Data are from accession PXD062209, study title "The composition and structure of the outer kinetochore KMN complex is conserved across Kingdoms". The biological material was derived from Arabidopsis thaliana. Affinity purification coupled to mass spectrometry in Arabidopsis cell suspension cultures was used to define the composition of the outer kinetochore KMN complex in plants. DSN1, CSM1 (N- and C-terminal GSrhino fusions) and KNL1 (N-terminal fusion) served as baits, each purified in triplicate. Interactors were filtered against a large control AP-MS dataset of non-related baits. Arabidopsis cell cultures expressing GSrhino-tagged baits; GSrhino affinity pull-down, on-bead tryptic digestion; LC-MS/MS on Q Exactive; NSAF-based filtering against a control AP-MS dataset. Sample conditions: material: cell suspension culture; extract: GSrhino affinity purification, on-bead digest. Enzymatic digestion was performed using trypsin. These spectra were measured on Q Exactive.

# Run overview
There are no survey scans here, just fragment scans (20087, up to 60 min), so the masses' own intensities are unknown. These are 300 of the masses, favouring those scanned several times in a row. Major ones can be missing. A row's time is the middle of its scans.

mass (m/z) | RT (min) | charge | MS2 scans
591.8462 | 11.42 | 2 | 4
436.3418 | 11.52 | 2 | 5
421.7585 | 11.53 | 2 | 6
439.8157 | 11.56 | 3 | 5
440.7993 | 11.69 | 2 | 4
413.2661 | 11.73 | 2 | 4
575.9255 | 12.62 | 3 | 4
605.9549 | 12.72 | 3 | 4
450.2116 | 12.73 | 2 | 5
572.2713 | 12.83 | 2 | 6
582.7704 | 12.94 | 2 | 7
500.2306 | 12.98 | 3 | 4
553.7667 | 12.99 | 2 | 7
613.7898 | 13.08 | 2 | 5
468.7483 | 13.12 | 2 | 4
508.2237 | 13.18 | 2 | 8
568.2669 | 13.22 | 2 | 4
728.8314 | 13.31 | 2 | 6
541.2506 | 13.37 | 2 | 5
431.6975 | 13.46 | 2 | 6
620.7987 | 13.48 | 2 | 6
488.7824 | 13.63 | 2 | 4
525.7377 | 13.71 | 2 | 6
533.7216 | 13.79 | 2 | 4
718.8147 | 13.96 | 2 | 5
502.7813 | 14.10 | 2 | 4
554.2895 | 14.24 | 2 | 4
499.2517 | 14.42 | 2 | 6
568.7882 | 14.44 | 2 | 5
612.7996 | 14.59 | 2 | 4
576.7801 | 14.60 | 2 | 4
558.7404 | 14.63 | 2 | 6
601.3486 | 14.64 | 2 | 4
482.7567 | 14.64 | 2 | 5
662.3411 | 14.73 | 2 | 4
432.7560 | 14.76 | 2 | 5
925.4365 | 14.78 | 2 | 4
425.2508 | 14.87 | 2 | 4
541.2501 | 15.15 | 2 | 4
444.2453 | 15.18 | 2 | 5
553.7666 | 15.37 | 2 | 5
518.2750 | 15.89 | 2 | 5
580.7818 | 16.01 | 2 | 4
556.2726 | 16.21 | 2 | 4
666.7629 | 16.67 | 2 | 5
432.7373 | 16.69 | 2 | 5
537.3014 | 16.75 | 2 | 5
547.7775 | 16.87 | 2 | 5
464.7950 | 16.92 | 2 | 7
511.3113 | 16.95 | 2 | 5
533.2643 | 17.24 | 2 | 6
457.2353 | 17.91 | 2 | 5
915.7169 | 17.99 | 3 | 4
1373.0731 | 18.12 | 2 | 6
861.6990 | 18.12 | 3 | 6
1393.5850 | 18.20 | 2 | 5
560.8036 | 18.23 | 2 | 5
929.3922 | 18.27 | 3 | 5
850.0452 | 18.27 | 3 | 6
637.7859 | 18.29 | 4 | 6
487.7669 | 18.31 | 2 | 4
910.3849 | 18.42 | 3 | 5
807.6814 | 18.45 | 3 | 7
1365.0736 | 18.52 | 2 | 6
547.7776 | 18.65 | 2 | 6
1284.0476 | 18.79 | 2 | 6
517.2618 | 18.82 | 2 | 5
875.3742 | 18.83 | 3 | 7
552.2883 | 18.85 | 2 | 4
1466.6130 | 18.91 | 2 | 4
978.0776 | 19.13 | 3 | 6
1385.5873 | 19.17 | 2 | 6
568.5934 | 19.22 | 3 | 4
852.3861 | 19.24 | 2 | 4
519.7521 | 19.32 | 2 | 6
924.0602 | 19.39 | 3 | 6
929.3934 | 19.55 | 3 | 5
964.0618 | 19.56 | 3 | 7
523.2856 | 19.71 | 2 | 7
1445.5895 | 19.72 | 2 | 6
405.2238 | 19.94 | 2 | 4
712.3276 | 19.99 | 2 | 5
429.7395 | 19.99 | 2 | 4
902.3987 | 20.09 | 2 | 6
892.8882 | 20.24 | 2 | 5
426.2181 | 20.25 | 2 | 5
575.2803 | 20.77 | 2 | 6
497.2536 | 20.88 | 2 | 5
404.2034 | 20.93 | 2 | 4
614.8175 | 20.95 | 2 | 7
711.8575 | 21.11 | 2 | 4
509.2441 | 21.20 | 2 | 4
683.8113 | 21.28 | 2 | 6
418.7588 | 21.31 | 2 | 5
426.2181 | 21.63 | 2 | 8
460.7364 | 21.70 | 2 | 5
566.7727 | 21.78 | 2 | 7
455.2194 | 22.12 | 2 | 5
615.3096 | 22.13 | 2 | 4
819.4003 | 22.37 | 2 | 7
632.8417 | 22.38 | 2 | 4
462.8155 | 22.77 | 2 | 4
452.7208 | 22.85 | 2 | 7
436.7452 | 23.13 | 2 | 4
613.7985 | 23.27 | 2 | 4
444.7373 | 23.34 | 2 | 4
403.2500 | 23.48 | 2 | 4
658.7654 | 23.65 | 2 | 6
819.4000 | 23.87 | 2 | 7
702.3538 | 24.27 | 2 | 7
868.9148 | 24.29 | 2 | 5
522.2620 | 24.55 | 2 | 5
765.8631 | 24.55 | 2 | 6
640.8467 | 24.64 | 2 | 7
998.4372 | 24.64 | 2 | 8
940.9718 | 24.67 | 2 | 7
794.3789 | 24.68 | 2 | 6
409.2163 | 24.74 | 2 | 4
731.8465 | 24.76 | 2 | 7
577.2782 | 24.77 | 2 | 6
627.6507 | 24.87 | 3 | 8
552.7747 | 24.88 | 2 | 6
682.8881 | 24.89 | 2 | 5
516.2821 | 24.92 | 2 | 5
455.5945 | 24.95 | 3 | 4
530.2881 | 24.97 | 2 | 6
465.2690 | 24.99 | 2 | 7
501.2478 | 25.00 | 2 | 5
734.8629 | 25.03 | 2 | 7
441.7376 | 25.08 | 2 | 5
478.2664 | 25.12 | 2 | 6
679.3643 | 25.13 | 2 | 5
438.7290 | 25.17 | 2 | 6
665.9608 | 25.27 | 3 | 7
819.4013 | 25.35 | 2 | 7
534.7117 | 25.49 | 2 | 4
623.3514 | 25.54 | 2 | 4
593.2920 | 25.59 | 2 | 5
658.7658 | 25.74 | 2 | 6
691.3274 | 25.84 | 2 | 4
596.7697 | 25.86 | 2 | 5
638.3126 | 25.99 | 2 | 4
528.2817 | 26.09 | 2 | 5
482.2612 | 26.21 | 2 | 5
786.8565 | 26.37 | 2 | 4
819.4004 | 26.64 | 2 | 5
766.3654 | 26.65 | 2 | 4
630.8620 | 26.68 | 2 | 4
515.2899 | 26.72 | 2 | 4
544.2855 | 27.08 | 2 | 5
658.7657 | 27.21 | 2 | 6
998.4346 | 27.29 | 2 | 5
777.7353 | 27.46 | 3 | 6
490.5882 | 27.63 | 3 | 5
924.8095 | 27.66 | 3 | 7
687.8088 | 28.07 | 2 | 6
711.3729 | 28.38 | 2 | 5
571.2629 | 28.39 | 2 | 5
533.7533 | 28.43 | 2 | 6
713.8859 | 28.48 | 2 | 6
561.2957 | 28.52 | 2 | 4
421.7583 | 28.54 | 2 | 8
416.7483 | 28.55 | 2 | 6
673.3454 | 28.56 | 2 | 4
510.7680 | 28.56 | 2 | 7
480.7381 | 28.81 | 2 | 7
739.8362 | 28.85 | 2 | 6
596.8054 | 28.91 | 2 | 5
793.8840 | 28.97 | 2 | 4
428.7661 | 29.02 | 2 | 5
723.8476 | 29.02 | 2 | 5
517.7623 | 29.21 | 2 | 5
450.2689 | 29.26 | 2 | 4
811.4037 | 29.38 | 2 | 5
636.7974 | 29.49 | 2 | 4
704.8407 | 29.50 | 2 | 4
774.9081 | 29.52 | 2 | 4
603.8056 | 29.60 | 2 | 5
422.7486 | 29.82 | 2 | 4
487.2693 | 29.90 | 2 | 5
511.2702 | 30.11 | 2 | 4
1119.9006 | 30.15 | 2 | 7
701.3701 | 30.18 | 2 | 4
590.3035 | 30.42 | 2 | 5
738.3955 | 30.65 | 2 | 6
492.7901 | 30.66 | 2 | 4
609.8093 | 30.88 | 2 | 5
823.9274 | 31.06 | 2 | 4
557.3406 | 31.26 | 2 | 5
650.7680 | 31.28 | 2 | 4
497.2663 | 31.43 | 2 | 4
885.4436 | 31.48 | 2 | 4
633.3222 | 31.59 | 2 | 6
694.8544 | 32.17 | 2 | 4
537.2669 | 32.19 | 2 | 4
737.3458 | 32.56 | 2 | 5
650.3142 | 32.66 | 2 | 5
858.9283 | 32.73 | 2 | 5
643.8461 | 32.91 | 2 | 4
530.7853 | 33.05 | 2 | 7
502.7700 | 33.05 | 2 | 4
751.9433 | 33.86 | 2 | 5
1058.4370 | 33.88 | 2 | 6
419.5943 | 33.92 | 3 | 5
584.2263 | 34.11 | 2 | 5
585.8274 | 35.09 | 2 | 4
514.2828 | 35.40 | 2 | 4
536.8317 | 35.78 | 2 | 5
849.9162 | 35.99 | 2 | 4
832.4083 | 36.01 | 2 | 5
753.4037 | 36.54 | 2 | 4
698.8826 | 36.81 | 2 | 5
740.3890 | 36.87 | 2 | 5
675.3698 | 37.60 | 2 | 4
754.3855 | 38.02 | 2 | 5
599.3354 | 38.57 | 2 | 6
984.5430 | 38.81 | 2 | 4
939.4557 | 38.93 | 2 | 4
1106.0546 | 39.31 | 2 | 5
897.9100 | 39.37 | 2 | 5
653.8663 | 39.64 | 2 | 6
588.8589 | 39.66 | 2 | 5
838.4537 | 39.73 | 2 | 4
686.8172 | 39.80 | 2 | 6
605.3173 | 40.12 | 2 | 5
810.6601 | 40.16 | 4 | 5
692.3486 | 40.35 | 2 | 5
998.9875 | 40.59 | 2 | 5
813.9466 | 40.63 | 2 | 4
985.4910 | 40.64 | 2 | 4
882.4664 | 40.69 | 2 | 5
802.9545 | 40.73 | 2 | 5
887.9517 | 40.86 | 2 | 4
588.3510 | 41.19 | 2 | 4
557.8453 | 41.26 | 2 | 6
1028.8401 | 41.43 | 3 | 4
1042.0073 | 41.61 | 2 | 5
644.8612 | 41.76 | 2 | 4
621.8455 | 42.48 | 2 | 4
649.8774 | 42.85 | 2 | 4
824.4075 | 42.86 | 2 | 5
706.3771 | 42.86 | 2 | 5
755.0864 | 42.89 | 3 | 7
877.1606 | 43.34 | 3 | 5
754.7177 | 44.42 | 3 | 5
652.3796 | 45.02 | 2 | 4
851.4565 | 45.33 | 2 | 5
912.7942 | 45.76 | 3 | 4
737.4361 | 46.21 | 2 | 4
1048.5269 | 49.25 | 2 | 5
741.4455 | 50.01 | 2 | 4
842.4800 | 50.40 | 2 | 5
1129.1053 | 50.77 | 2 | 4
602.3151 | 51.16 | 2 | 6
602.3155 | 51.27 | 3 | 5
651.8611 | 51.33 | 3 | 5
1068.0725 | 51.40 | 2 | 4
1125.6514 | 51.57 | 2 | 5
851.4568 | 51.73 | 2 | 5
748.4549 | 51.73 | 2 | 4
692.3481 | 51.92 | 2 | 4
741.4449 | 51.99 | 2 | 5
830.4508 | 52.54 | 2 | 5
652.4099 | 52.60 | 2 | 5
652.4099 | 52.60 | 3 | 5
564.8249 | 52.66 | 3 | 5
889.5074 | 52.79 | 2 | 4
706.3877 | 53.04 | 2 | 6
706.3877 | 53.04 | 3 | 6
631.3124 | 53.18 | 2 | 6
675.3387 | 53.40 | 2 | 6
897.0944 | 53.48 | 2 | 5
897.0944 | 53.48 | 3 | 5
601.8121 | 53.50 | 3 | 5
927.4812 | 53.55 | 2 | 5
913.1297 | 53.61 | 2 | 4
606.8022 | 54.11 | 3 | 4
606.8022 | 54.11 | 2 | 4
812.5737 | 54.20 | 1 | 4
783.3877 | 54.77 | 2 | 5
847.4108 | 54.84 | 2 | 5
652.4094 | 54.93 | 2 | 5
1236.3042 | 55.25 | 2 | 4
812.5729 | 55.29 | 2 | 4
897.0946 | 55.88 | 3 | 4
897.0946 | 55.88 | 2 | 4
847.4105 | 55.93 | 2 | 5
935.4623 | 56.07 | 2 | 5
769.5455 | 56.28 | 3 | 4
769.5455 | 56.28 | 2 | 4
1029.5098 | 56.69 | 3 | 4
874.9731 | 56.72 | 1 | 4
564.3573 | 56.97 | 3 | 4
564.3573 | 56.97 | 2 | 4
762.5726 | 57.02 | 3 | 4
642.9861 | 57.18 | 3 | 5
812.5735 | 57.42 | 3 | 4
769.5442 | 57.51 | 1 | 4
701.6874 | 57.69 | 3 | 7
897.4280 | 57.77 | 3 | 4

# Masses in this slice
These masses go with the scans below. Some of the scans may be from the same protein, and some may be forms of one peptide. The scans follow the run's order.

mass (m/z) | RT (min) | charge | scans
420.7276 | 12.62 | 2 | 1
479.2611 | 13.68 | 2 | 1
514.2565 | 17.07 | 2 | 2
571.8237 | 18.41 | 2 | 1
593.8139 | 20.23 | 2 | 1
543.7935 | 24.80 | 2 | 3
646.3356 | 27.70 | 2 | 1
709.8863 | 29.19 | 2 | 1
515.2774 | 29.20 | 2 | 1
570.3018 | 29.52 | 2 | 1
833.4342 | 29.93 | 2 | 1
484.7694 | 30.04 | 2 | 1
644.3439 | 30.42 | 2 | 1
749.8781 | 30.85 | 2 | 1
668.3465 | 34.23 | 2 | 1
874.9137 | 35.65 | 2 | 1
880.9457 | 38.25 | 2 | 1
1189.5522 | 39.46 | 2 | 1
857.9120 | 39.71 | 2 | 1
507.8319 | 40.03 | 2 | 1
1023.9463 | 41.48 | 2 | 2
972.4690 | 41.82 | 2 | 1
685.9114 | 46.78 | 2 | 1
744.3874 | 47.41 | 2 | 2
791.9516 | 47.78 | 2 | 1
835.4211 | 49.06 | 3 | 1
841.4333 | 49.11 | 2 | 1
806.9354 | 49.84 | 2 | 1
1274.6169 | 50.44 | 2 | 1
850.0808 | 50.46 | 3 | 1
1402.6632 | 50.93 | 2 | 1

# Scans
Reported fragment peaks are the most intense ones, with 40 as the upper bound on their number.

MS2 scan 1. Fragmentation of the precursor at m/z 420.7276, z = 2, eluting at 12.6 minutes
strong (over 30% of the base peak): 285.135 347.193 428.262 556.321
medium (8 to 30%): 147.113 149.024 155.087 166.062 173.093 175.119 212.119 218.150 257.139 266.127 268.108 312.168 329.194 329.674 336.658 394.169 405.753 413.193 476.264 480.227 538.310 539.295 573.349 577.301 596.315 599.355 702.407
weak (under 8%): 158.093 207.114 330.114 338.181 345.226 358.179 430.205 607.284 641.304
Marked peaks:
556.32,y5
347.19,y6++
285.14,b2
428.26,y4
329.19,y3
175.12,y1
413.19,b3
257.14,a2
539.30,y5-NH3
312.17,y3-NH3
266.13,internal HQ
158.09,y1-NH3
Top hit: FHQVPGR, high

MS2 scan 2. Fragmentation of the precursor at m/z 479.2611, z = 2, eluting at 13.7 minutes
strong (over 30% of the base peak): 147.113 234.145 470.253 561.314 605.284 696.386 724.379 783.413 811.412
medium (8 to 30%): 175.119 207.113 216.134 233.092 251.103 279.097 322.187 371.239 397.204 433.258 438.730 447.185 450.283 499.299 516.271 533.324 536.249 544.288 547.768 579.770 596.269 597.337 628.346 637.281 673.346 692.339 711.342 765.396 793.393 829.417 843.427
Marked peaks:
561.31,b4
696.39,a5
811.41,b6
724.38,b5
470.25,precursor-H2O++
234.15,y2
147.11,y1
783.41,a6
433.26,b3
793.39,b6-H2O
216.13,y2-H2O
397.20,y3
251.10,internal YS
233.09,internal YS-H2O
533.32,a4
544.29,b4-NH3
Top hit: RLYQYSK, high

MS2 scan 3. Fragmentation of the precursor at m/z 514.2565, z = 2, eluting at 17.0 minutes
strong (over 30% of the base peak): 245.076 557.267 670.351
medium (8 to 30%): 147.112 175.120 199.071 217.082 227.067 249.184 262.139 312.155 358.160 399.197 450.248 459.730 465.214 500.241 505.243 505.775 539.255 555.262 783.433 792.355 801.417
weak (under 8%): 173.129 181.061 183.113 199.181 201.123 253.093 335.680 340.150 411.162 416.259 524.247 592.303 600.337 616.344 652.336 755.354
Marked peaks:
557.27,y5
670.35,y6
245.08,b2
783.43,y7
539.26,y5-H2O
358.16,b3
227.07,b2-H2O
399.20,y3
147.11,y1
500.24,y4
262.14,y2
217.08,a2
253.09,internal HD
411.16,internal GTHD
652.34,y6-H2O
340.15,b3-H2O
335.68,y6++
Top hit: EDILGTHDK, high

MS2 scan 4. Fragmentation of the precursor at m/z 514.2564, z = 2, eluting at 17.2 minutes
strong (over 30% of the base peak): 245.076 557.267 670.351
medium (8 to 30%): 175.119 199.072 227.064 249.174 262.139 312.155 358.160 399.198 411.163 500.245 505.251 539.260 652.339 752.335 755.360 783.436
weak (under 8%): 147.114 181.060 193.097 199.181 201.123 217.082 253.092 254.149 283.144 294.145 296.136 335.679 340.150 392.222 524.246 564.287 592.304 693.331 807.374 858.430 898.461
Same precursor as scan 3 and at about the same time. Recurring here: scan 3's y1, y2, y3, y4, y5, y6, y6++ and y7.
Marked peaks:
557.27,y5
670.35,y6
245.08,b2
783.44,y7
399.20,y3
227.06,b2-H2O
505.25,precursor-H2O++
539.26,y5-H2O
358.16,b3
411.16,internal GTHD
500.25,y4
652.34,y6-H2O
262.14,y2
217.08,a2
335.68,y6++
392.22,y7++
253.09,internal HD
340.15,b3-H2O
147.11,y1
898.46,y8
296.14,internal GTH
Top hit: EDILGTHDK, high

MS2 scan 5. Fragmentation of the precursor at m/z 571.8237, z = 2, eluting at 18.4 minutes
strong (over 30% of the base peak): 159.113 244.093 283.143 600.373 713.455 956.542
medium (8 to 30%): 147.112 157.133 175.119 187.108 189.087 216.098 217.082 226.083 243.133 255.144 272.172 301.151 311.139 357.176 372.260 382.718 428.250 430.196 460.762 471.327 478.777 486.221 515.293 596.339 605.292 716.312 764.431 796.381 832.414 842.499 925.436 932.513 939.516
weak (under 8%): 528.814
Marked peaks:
159.11,a2
956.54,y8
600.37,y5
713.46,y6
244.09,internal NE
283.14,b3-H2O
471.33,y4
478.78,y8++
372.26,y3
187.11,b2
216.10,internal NE-CO
842.50,y7
301.15,b3
486.22,internal NEIE
939.52,y8-NH3
226.08,internal NE-H2O
430.20,b4
357.18,internal NEI
147.11,y1
243.13,internal EI
Top hit: SVNEIEVKPK, high

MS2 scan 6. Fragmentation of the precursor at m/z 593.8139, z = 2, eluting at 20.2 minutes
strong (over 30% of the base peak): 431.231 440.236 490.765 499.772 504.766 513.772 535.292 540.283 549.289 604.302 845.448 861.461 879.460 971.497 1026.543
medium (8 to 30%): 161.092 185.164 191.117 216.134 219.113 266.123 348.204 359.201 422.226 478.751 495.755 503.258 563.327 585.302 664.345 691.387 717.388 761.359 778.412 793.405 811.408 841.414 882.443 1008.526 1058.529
Marked peaks:
549.29,b10++
513.77,b9++
431.23,b8-H2O++
971.50,y9
504.77,b9-H2O++
540.28,b10-H2O++
440.24,b8++
879.46,b8
1026.54,b9
861.46,b8-H2O
216.13,b2
563.33,b5
161.09,y2
691.39,b6
761.36,y7
219.11,internal FA
191.12,internal FA-CO
1058.53,y10
664.35,internal PLHQST
1008.53,b9-H2O
778.41,b7
348.20,internal PLH
585.30,precursor-NH3++
266.12,internal HQ
Top hit: KSPLHQSTFAA, high

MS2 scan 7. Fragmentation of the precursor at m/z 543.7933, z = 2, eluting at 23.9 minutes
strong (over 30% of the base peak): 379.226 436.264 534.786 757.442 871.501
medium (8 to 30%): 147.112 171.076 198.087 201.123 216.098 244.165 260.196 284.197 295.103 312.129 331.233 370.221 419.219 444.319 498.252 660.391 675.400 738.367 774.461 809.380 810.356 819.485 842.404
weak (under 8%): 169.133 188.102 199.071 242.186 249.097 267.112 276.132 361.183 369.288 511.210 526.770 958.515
Marked peaks:
534.79,precursor-H2O++
757.44,y7
379.23,y7++
810.36,b8-NH3
147.11,y1
260.20,y2
660.39,y6
331.23,y3
809.38,b8-H2O
198.09,b2-H2O
216.10,b2
370.22,y7-H2O++
312.13,b3-H2O
444.32,y4
498.25,internal PDTLA
199.07,b2-NH3
958.52,y9
188.10,a2
242.19,y2-H2O
Top hit: QSNPDTLALK, high

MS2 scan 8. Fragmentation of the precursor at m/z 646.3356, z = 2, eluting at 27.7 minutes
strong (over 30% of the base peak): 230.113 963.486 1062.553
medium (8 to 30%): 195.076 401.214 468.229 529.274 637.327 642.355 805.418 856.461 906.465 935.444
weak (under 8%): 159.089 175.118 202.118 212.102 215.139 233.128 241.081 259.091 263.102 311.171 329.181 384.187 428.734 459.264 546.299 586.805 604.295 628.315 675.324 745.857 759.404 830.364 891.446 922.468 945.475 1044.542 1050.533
Marked peaks:
1062.55,y9
963.49,y8
230.11,b2
401.21,y3
805.42,y6
906.47,y7
642.36,y5
529.27,y4
637.33,precursor-H2O++
175.12,y1
1044.54,y9-H2O
945.48,y8-H2O
212.10,b2-H2O
329.18,b3
586.81,y10-H2O++
384.19,y3-NH3
202.12,a2
311.17,b3-H2O
Top hit: TQVGTYLQPER, high

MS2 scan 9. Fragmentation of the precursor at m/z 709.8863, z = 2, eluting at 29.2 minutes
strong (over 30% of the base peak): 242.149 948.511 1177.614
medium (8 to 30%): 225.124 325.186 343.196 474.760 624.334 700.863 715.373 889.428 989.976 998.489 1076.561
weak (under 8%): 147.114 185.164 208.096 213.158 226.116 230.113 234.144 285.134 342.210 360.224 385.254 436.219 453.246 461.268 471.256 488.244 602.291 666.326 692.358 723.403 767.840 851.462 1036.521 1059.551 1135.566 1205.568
Marked peaks:
948.51,y8
1177.61,y10
242.15,b2
325.19,b3-H2O
474.76,y8++
624.33,y5
225.12,b2-NH3
715.37,internal PQVYNI
343.20,b3
1076.56,y9
1059.55,y9-NH3
230.11,internal QT
234.14,y2
461.27,y4
453.25,b4-H2O
723.40,y6
226.12,internal QP
147.11,y1
851.46,y7
602.29,internal PQVYN
471.26,b4
Top hit: LQTQPQVYNISK, high

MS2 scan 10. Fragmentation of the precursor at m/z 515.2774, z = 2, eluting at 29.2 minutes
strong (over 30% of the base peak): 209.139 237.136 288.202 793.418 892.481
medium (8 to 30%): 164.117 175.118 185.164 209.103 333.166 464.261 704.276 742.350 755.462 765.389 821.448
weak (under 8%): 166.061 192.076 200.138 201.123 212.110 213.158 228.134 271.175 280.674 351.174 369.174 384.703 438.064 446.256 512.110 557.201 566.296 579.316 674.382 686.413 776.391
Marked peaks:
793.42,y6
288.20,y2
209.14,a2
892.48,y7
237.14,b2
742.35,b6
175.12,y1
333.17,b3-H2O
464.26,b4
351.17,b3
776.39,y6-NH3
566.30,y4
271.18,y2-NH3
446.26,b4-H2O
200.14,internal NI-CO
228.13,internal NI
Top hit: HVNIYDLR, high

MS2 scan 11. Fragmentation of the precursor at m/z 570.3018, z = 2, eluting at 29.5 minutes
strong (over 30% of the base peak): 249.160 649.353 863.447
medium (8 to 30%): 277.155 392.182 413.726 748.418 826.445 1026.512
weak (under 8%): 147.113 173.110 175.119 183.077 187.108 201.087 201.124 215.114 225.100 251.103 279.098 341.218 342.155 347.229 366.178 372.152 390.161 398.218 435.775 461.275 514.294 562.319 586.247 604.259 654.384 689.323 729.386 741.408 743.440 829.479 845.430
Marked peaks:
863.45,y8
249.16,a2
649.35,y6
1026.51,y9
748.42,y7
392.18,b3
277.16,b2
562.32,y5
845.43,y8-H2O
279.10,internal YD
461.28,y4
251.10,internal YD-CO
347.23,y3
147.11,y1
187.11,internal VS
390.16,internal STNS
201.12,internal SL
Top hit: LYDVSTNSLK, high

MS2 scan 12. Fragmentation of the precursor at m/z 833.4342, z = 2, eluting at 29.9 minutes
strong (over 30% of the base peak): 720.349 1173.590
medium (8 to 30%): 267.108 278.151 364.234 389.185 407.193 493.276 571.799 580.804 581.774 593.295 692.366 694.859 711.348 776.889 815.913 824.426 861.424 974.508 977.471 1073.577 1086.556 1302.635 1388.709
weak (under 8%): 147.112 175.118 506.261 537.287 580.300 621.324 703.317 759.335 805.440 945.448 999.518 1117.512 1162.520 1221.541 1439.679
Marked peaks:
720.35,y13++
1173.59,y11
1302.64,y12
364.23,b3
694.86,b13++
593.30,y5
776.89,y14++
278.15,y2
1073.58,b10
571.80,b11-H2O++
824.43,precursor-H2O++
1388.71,b13
493.28,b4
974.51,b9
692.37,y6
407.19,y3
861.42,b8
1086.56,y10
580.80,b11++
389.19,y3-H2O
267.11,internal HE
711.35,y13-H2O++
1439.68,y13
506.26,y4
999.52,y9
147.11,y1
537.29,b10++
621.32,b12-H2O++
805.44,y7
580.30,b5
Top hit: LLHESSGHIVSVEMK, high

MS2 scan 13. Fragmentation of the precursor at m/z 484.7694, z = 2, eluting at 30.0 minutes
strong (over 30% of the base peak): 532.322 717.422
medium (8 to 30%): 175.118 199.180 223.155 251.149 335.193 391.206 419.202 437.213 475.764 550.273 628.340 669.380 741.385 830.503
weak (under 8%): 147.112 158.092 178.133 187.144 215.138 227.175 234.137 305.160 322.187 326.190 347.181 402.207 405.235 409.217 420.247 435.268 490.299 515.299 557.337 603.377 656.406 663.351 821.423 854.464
Marked peaks:
532.32,y4
475.76,precursor-H2O++
223.16,internal LH-CO
335.19,y5++
251.15,internal LH
175.12,y1
669.38,y5
437.21,b4
419.20,b4-H2O
409.22,a4
420.25,y7++
305.16,y2-NH3
515.30,y4-NH3
322.19,y2
158.09,y1-NH3
435.27,y3
Top hit: EGLHPIFR, high

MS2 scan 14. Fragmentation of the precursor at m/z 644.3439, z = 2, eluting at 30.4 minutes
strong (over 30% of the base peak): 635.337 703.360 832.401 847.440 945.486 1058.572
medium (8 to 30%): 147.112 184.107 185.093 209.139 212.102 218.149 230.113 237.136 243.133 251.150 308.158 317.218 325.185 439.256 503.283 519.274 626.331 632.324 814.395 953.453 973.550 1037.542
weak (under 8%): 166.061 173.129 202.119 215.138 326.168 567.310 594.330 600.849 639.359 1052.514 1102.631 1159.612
Marked peaks:
635.34,precursor-H2O++
945.49,y9
832.40,y8
703.36,y7
1058.57,y10
212.10,b2-H2O
503.28,y5
632.32,y6
325.19,b3-H2O
230.11,b2
953.45,b9-H2O
147.11,y1
243.13,internal LE
218.15,y2
814.40,y8-H2O
439.26,b4-NH3
317.22,y3
215.14,internal TI
202.12,a2
326.17,b3-NH3
1052.51,b10-H2O
567.31,b5-H2O
1159.61,y11
Top hit: QTILEAEGEVAK, high

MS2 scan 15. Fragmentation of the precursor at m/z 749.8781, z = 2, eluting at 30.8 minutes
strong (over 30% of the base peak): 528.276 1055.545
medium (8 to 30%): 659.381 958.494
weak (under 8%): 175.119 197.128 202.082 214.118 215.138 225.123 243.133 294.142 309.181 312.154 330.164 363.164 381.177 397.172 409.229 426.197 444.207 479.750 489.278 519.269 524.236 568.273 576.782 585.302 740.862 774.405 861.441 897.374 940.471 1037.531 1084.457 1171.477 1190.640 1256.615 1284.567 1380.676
Marked peaks:
528.28,y10++
1055.55,y10
958.49,y9
659.38,y6
479.75,y9++
215.14,a2
1256.62,y12
243.13,b2
861.44,y8
489.28,y4
426.20,b4-H2O
312.15,b3-H2O
202.08,internal SN
1037.53,y10-H2O
519.27,y10-H2O++
225.12,b2-H2O
774.41,y7
175.12,y1
397.17,internal PPSD
585.30,y11++
940.47,y9-H2O
524.24,b5-NH3
330.16,b3
576.78,y11-NH3++
444.21,b4
Top hit: ELSNPPSDGISNLR, high

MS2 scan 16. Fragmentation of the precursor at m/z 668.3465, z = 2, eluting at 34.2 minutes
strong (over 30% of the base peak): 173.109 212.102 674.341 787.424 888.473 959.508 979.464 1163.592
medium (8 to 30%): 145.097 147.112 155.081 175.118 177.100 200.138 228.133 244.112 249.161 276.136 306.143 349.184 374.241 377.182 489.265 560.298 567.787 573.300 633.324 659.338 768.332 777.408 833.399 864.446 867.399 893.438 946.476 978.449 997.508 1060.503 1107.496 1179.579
Marked peaks:
888.47,y8
959.51,y9
674.34,y6
787.42,y7
1163.59,y11
212.10,b3-H2O
349.18,a4
200.14,internal IN-CO
228.13,internal IN
377.18,b4
560.30,y5
306.14,internal TGF
573.30,y11-H2O++
155.08,b2-H2O
147.11,y1
145.10,a2
659.34,precursor-H2O++
374.24,y3
489.27,y4
Top hit: ATGFATINADNLK, high

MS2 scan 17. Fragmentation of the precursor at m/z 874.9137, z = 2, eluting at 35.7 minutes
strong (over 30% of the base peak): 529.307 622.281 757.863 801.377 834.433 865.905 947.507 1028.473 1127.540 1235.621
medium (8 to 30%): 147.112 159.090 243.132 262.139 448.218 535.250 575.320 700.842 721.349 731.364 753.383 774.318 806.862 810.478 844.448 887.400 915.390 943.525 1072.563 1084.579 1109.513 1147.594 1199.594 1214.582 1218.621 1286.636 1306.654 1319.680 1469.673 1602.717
Marked peaks:
865.91,precursor-H2O++
622.28,y5
1127.54,b10
1028.47,b9
757.86,y13++
834.43,y7
947.51,y8
801.38,y14++
262.14,y2
721.35,y6
915.39,b8
1084.58,y9
535.25,y4
1199.59,y10
1602.72,b14
1286.64,y11
147.11,y1
448.22,y3
1214.58,b11
159.09,immonium W
887.40,a8
700.84,y12++
1469.67,b13-H2O
Top hit: FSNNSDHLLVSSWDK, high
Probably mixed in: ELAQAYEVLSDPEKR, 2+, precursor 874.45. Ions: b2 243.13, y4 529.31, y6 731.36, y7 844.45, y9 1072.56, y10 1235.62, y11 1306.65

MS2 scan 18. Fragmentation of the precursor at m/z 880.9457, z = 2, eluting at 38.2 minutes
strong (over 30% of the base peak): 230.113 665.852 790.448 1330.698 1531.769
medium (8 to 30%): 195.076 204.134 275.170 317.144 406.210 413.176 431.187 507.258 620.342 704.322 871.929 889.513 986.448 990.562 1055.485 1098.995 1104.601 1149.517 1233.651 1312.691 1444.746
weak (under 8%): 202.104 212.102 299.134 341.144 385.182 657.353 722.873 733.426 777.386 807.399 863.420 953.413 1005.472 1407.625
Marked peaks:
1330.70,y13
230.11,b2
790.45,y8
1531.77,y15
665.85,y13++
620.34,y6
1104.60,y11
889.51,y9
507.26,y5
990.56,y10
871.93,precursor-H2O++
413.18,b4-H2O
1444.75,y14
275.17,y3
431.19,b4
406.21,y4
317.14,b3
204.13,y2
1312.69,y13-H2O
1233.65,y12
341.14,internal NPE
733.43,y7
299.13,b3-H2O
212.10,b2-H2O
722.87,y14++
Top hit: TQSNPENTVGILTMAGK, high

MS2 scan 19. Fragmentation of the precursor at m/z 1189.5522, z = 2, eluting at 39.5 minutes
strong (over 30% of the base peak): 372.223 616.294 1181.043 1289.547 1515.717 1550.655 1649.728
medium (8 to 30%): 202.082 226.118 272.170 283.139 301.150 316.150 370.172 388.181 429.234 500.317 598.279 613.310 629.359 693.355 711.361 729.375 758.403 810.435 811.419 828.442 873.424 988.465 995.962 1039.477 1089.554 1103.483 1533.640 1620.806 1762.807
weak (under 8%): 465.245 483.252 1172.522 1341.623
Marked peaks:
1550.66,y13
1649.73,y14
1289.55,y11
372.22,y3
1181.04,precursor-NH3++
616.29,b6
1762.81,y15
1039.48,y18++
301.15,b3
1089.55,b10
388.18,b4
500.32,y4
1533.64,y13-NH3
758.40,y6
811.42,b8-NH3
370.17,b4-H2O
711.36,b7-H2O
283.14,b3-H2O
729.38,b7
873.42,y7
1103.48,y9
598.28,b6-H2O
828.44,b8
316.15,internal SLD
202.08,b2
810.44,b8-H2O
429.23,internal SLDI
226.12,internal PQ
629.36,y5
995.96,y17++
483.25,b5-H2O
Top hit: NSVSLDIVNFGEDDDEEKPQK, high

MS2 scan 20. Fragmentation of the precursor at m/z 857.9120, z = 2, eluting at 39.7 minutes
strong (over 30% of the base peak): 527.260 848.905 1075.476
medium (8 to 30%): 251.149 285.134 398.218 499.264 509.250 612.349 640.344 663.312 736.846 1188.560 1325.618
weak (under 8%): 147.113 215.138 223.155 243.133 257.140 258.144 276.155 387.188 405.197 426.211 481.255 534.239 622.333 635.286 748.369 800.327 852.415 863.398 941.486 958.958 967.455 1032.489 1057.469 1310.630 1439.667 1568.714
Marked peaks:
1075.48,y9
848.91,precursor-H2O++
527.26,b4
640.34,b5
1188.56,y10
663.31,y11++
736.85,y12++
612.35,a5
509.25,b4-H2O
499.26,a4
1325.62,y11
285.13,internal FH
398.22,internal IFH
251.15,internal HL
215.14,a2
748.37,y6
622.33,b5-H2O
635.29,y5
863.40,y7
258.14,y2-H2O
243.13,b2
1439.67,b12
852.42,b7
276.16,y2
1310.63,b11
387.19,y3-H2O
1057.47,y9-H2O
223.16,internal HL-CO
1568.71,b13
534.24,y4
967.46,b8
147.11,y1
405.20,y3
257.14,internal FH-CO
Top hit: EIFHLPDDLTEEEK, high

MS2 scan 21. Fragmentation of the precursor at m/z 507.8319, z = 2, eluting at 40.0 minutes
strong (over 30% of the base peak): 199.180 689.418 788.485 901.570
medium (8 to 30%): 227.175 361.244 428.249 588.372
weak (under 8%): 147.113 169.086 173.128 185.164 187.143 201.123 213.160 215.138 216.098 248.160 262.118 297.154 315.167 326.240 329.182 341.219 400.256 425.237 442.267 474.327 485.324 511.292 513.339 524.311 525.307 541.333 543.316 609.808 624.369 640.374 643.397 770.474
Marked peaks:
788.49,y7
199.18,a2
689.42,y6
901.57,y8
227.18,b2
428.25,internal LVTN
588.37,y5
361.24,y3
248.16,y2
329.18,internal TNL
541.33,b5
315.17,internal VTN
770.47,y7-H2O
442.27,internal TNLL
216.10,internal TN
185.16,internal LV-CO
513.34,a5
474.33,y4
213.16,internal LV
326.24,b3
524.31,b5-NH3
187.14,internal LT-CO
201.12,internal VT
173.13,internal VT-CO
297.15,internal VTN-H2O
147.11,y1
341.22,internal NLL
215.14,internal LT
Top hit: ILVTNLLTK, high

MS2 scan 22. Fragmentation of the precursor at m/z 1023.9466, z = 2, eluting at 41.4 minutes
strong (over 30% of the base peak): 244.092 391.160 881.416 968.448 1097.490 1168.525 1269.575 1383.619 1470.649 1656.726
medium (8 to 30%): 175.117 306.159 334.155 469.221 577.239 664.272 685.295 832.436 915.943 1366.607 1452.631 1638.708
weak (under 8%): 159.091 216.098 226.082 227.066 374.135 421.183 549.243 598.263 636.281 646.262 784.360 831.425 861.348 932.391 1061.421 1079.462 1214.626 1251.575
Marked peaks:
1470.65,y13
244.09,b2
968.45,y8
881.42,y7
1168.53,y10
391.16,b3
1097.49,y9
1383.62,y12
1656.73,y14
1269.58,y11
1452.63,y13-H2O
685.30,y5
577.24,b4
469.22,y3
306.16,y2
664.27,b5
334.16,internal FW
175.12,y1
1638.71,y14-H2O
932.39,b8-H2O
227.07,b2-NH3
1251.58,y11-H2O
159.09,immonium W
549.24,y9++
598.26,y4
1061.42,b9-H2O
861.35,b7-H2O
216.10,a2
226.08,b2-H2O
374.14,b3-NH3
784.36,y6
421.18,internal FWS
646.26,b5-H2O
Top hit: DQFWSNTAESPVSEYMR, high

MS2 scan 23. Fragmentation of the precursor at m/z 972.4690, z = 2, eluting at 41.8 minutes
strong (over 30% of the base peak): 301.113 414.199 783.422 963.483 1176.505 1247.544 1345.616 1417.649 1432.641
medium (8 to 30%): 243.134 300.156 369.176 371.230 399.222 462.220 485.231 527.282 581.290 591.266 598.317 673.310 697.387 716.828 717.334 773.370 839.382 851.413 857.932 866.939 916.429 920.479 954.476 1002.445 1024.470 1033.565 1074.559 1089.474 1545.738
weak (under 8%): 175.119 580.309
Marked peaks:
1247.54,y11
1417.65,y13
1176.51,y10
301.11,b3
414.20,b4
598.32,b6
1002.45,y8
1089.47,y9
527.28,b5
581.29,b6-NH3
462.22,y4
839.38,y7
697.39,b7
591.27,y5
580.31,b6-H2O
Top hit: DGQLLAVASSYTFEEGEK, high

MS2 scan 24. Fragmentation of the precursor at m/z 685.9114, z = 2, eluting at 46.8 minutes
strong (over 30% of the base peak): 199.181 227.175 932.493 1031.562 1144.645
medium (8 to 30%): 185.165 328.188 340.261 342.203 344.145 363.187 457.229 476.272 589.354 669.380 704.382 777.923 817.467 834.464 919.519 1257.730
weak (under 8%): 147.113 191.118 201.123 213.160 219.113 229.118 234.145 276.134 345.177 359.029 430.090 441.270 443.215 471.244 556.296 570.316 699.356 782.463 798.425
Marked peaks:
932.49,y8
1144.65,y10
1031.56,y9
227.18,b2
199.18,a2
340.26,b3
704.38,y6
817.47,y7
185.17,internal LV-CO
589.35,y5
476.27,y4
363.19,y3
457.23,internal DIDL
344.15,internal DID
342.20,internal IDL
1257.73,y11
328.19,internal LVD
234.15,y2
213.16,internal LV
201.12,internal DI-CO
345.18,y3-H2O
229.12,internal DI
782.46,b7
471.24,internal DLLE
147.11,y1
443.22,internal VDID
441.27,internal LLVD
Top hit: LLLVDIDLLESK, high

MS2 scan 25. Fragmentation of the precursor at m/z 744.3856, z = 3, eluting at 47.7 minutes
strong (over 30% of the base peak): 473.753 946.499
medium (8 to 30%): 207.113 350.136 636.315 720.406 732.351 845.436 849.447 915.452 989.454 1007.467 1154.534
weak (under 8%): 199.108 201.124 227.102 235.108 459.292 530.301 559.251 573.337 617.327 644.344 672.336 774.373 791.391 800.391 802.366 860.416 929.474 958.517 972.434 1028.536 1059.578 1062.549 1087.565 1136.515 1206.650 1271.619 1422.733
Marked peaks: no assignments
Top hit: unidentified

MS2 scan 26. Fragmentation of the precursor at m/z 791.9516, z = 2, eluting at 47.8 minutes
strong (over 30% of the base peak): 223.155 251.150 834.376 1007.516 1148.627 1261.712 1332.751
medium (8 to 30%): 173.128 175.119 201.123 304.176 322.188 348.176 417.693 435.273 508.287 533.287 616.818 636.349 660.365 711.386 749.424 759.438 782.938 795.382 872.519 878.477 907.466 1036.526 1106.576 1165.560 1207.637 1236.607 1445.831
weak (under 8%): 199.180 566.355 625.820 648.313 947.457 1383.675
Marked peaks:
1332.75,y12
251.15,b2
1148.63,y10
1261.71,y11
223.16,a2
304.18,b3-H2O
1445.83,y13
173.13,internal VT-CO
322.19,b3
435.27,b4
201.12,internal VT
175.12,y1
782.94,precursor-H2O++
872.52,y8
660.37,y6
759.44,y7
711.39,b6
Top hit: HLAIEFLVTLAEAR, high

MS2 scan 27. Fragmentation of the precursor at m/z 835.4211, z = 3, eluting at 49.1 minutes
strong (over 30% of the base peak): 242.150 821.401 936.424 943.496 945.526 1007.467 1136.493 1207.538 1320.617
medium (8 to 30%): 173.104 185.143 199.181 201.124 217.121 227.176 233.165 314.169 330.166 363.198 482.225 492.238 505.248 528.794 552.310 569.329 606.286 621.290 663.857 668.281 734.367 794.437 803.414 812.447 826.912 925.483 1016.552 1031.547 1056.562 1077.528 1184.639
Marked peaks:
1207.54,y11
936.42,y8
1007.47,y9
1136.49,y10
821.40,y7
943.50,b9
1320.62,y12
242.15,b2
621.29,y5
1184.64,b11
569.33,b5
552.31,b5-NH3
1056.56,b10
794.44,b8-H2O
734.37,y6
812.45,b8
925.48,b9-H2O
363.20,y3
201.12,internal SL
492.24,y4
330.17,internal SLE
314.17,internal IAE
Top hit: QLVDIVGSMLQIAEADSLEESTR, high

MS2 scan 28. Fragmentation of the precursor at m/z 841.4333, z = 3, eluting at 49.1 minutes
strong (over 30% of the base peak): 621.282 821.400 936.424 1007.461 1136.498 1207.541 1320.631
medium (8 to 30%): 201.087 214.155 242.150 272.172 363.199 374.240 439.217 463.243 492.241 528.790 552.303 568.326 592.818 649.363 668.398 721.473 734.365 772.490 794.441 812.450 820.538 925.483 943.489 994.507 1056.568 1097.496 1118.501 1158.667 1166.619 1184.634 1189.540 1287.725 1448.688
Marked peaks:
1207.54,y11
1136.50,y10
1007.46,y9
936.42,y8
1320.63,y12
621.28,y5
821.40,y7
242.15,b2
492.24,y4
812.45,b8
363.20,y3
734.37,y6
668.40,b6
794.44,b8-H2O
1448.69,y13
201.09,internal AE
439.22,b4-NH3
1118.50,y10-H2O
214.16,a2
552.30,b5-NH3
1189.54,y11-H2O
Top hit: QLVDIVGSM[+15.9949]LQIAEADSLEESTR selected as M+2, fairly high

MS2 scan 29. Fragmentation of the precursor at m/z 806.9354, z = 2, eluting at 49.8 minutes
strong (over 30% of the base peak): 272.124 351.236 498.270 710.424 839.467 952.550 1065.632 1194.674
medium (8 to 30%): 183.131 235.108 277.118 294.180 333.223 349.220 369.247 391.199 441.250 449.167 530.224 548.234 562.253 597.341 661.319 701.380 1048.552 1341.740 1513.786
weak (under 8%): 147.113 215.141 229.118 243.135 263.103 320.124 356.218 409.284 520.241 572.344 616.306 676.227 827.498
Marked peaks:
952.55,y8
1065.63,y9
1194.67,y10
498.27,y4
839.47,y7
272.12,b3
710.42,y6
597.34,y5
277.12,internal FE
548.23,b5
449.17,internal GDFE
1513.79,y13
294.18,y2
441.25,y3
661.32,b6
235.11,internal DF-CO
1341.74,y11
530.22,b5-H2O
356.22,internal EIL
215.14,internal EI-CO
320.12,internal GDF
263.10,internal DF
243.14,internal EI
520.24,a5
147.11,y1
Top hit: VGDFEILELVGFFK, high

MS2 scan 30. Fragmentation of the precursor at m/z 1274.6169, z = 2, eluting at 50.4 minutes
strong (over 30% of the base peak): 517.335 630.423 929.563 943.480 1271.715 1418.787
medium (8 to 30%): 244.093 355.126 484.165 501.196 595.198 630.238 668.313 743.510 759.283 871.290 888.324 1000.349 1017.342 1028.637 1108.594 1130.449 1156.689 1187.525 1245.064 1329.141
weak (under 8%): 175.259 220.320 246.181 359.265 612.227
Marked peaks:
1418.79,y13
929.56,y9
1271.72,y12
517.34,y5
630.42,y6
1028.64,y10
759.28,b6
1156.69,y11
630.24,b5
743.51,y7
1130.45,b9
244.09,internal EN
1000.35,b8-NH3
888.32,b7
871.29,b7-NH3
355.13,b3-H2O
484.17,b4-H2O
501.20,internal ENEQ
246.18,y2
359.27,y3
612.23,b5-H2O
Top hit: EENEQEEEIFDQVGEILGTLVK, high

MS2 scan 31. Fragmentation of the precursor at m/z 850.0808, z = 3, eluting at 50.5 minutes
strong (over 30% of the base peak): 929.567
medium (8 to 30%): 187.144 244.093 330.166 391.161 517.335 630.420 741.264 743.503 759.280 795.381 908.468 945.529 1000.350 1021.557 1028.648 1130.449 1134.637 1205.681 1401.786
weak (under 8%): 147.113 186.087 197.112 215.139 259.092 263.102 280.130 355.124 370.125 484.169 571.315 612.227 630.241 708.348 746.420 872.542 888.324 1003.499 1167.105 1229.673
Same neutral mass as scan 30, in a different charge state and at about the same time. The peaks in common include that scan's b5, b6, b7, b9, y5, y6, y7 and y9.
Marked peaks:
929.57,y9
1130.45,b9
517.34,y5
630.42,y6
244.09,internal EN
187.14,internal TL-CO
391.16,internal FDQ
743.50,y7
759.28,b6
741.26,b6-H2O
263.10,internal FD
888.32,b7
215.14,internal TL
147.11,y1
872.54,y8
612.23,b5-H2O
259.09,b2
484.17,b4-H2O
355.12,b3-H2O
630.24,b5
Top hit: EENEQEEEIFDQVGEILGTLVK, high

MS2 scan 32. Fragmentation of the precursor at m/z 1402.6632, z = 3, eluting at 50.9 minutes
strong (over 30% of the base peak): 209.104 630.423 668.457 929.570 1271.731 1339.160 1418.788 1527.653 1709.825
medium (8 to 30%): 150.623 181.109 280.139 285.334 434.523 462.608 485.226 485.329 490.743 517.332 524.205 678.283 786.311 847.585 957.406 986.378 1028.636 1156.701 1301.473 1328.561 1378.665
Marked peaks:
1418.79,y13
209.10,b2
929.57,y9
1527.65,b14
1709.83,y30++
1271.73,y12
1339.16,y23++
630.42,y6
1301.47,b12
786.31,b7
986.38,b9
1028.64,y10
1156.70,y11
1328.56,b23-NH3++
524.21,b5
957.41,b17++
517.33,y5
280.14,b3
181.11,a2
Top hit: AHAEDFDAEEGELIKEEN[+0.9840]EQEEEIFDQVGEILGTLVK selected as M+2, medium or AHAEDFDAEEGELIKEENEQ[+0.9840]EEEIFDQVGEILGTLVK selected as M+2, very low or AHAEDFDAEEGELIKEENEQEEEIFDQVGEILGTLVK selected as M+3, very low
Deamidation and a 13C precursor both add about 1 Da.

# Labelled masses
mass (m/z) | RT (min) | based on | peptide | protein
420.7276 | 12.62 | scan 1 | FHQVPGR | ASK21
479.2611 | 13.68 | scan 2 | RLYQYSK | BUB3.1 (or a close relative)
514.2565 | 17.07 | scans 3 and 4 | EDILGTHDK | BUB3.1
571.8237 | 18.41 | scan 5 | SVNEIEVKPK | BUB3.1 (or a close relative)
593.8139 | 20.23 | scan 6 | KSPLHQSTFAA | IKU1
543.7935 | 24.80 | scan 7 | QSNPDTLALK | Emb2734 (A0A178UQ41)
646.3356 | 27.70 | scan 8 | TQVGTYLQPER | BUB3.1
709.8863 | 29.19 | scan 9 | LQTQPQVYNISK | IKU1
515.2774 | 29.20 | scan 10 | HVNIYDLR | BUB3.1 (or a close relative)
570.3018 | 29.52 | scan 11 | LYDVSTNSLK | BUB3.1
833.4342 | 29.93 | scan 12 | LLHESSGHIVSVEMK | SMD3A
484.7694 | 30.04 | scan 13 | EGLHPIFR | RH29
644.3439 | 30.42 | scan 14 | QTILEAEGEVAK | RH29
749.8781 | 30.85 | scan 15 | ELSNPPSDGISNLR | BUB3.1 (or a close relative)
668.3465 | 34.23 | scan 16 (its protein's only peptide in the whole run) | ATGFATINADNLK | Uncharacterized protein (A0A654GDQ8) (rests on one peptide)
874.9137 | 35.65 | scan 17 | FSNNSDHLLVSSWDK | BUB3.1 (or a close relative)
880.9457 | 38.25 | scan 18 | TQSNPENTVGILTMAGK | RPN10
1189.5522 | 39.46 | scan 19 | NSVSLDIVNFGEDDDEEKPQK | RPN10
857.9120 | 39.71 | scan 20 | EIFHLPDDLTEEEK | ASK21 (or a close relative)
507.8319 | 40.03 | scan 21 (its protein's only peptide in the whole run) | ILVTNLLTK | Pentatricopeptide repeat-containing protein At3g02490, mitochondrial (A0A5S9Y4W8) (rests on one peptide)
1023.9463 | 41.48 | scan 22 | DQFWSNTAESPVSEYMR | IKU1
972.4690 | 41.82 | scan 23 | DGQLLAVASSYTFEEGEK | BUB3.1
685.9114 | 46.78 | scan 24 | LLLVDIDLLESK | RPN6
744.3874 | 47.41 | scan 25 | unlabelled | -
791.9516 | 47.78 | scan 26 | HLAIEFLVTLAEAR | Emb2734 (A0A178UQ41)
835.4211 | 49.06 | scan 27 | QLVDIVGSMLQIAEADSLEESTR | Emb2734 (A0A178UQ41)
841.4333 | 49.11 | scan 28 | QLVDIVGSM[+15.9949]LQIAEADSLEESTR selected as M+2 | Emb2734 (A0A178UQ41)
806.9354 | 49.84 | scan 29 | VGDFEILELVGFFK | COI1
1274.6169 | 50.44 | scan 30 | EENEQEEEIFDQVGEILGTLVK | Emb2734 (A0A178UQ41)
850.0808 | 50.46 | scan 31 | EENEQEEEIFDQVGEILGTLVK | Emb2734 (A0A178UQ41)
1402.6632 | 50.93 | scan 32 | AHAEDFDAEEGELIKEEN[+0.9840]EQEEEIFDQVGEILGTLVK selected as M+2 (uncertain) | Emb2734 (A0A178UQ41)

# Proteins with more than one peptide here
- Scans 1 and 20: 2 peptides of SKP1-like protein 21 (ASK21, Q8LF97). These scans cover residues 78-84 and 141-154 of its 351 residues. 1 of the peptides could also come from a close relative.
- Scans 2, 3, 4, 5, 8, 10, 11, 15, 17 and 23: 9 peptides of Mitotic checkpoint protein BUB3.1 (BUB3.1, Q9LJN8). These scans cover residues 11-39, 43-52, 91-99, 136-146, 165-172, 275-281, 294-311 and 322-331 of its 340 residues. 5 of the peptides could also come from a close relative.
- Scans 6, 9 and 22: 3 peptides of Protein HAIKU1 (IKU1, O82170). These scans cover residues 21-31, 41-52 and 140-156 of its 402 residues.
- Scans 7, 26, 27, 28, 30, 31 and 32: 5 peptides of Emb2734 (AXX17_At5g19740, A0A178UQ41). These scans cover residues 51-60, 270-306 and 834-870 of its 1116 residues.
- Scans 13 and 14: 2 peptides of Putative DEAD-box ATP-dependent RNA helicase 29 (RH29, O49289). These scans cover residues 485-492 and 516-527 of its 845 residues.
- Scans 18 and 19: 2 peptides of 26S proteasome non-ATPase regulatory subunit 4 homolog (RPN10, P55034). These scans cover residues 41-57 and 135-155 of its 386 residues.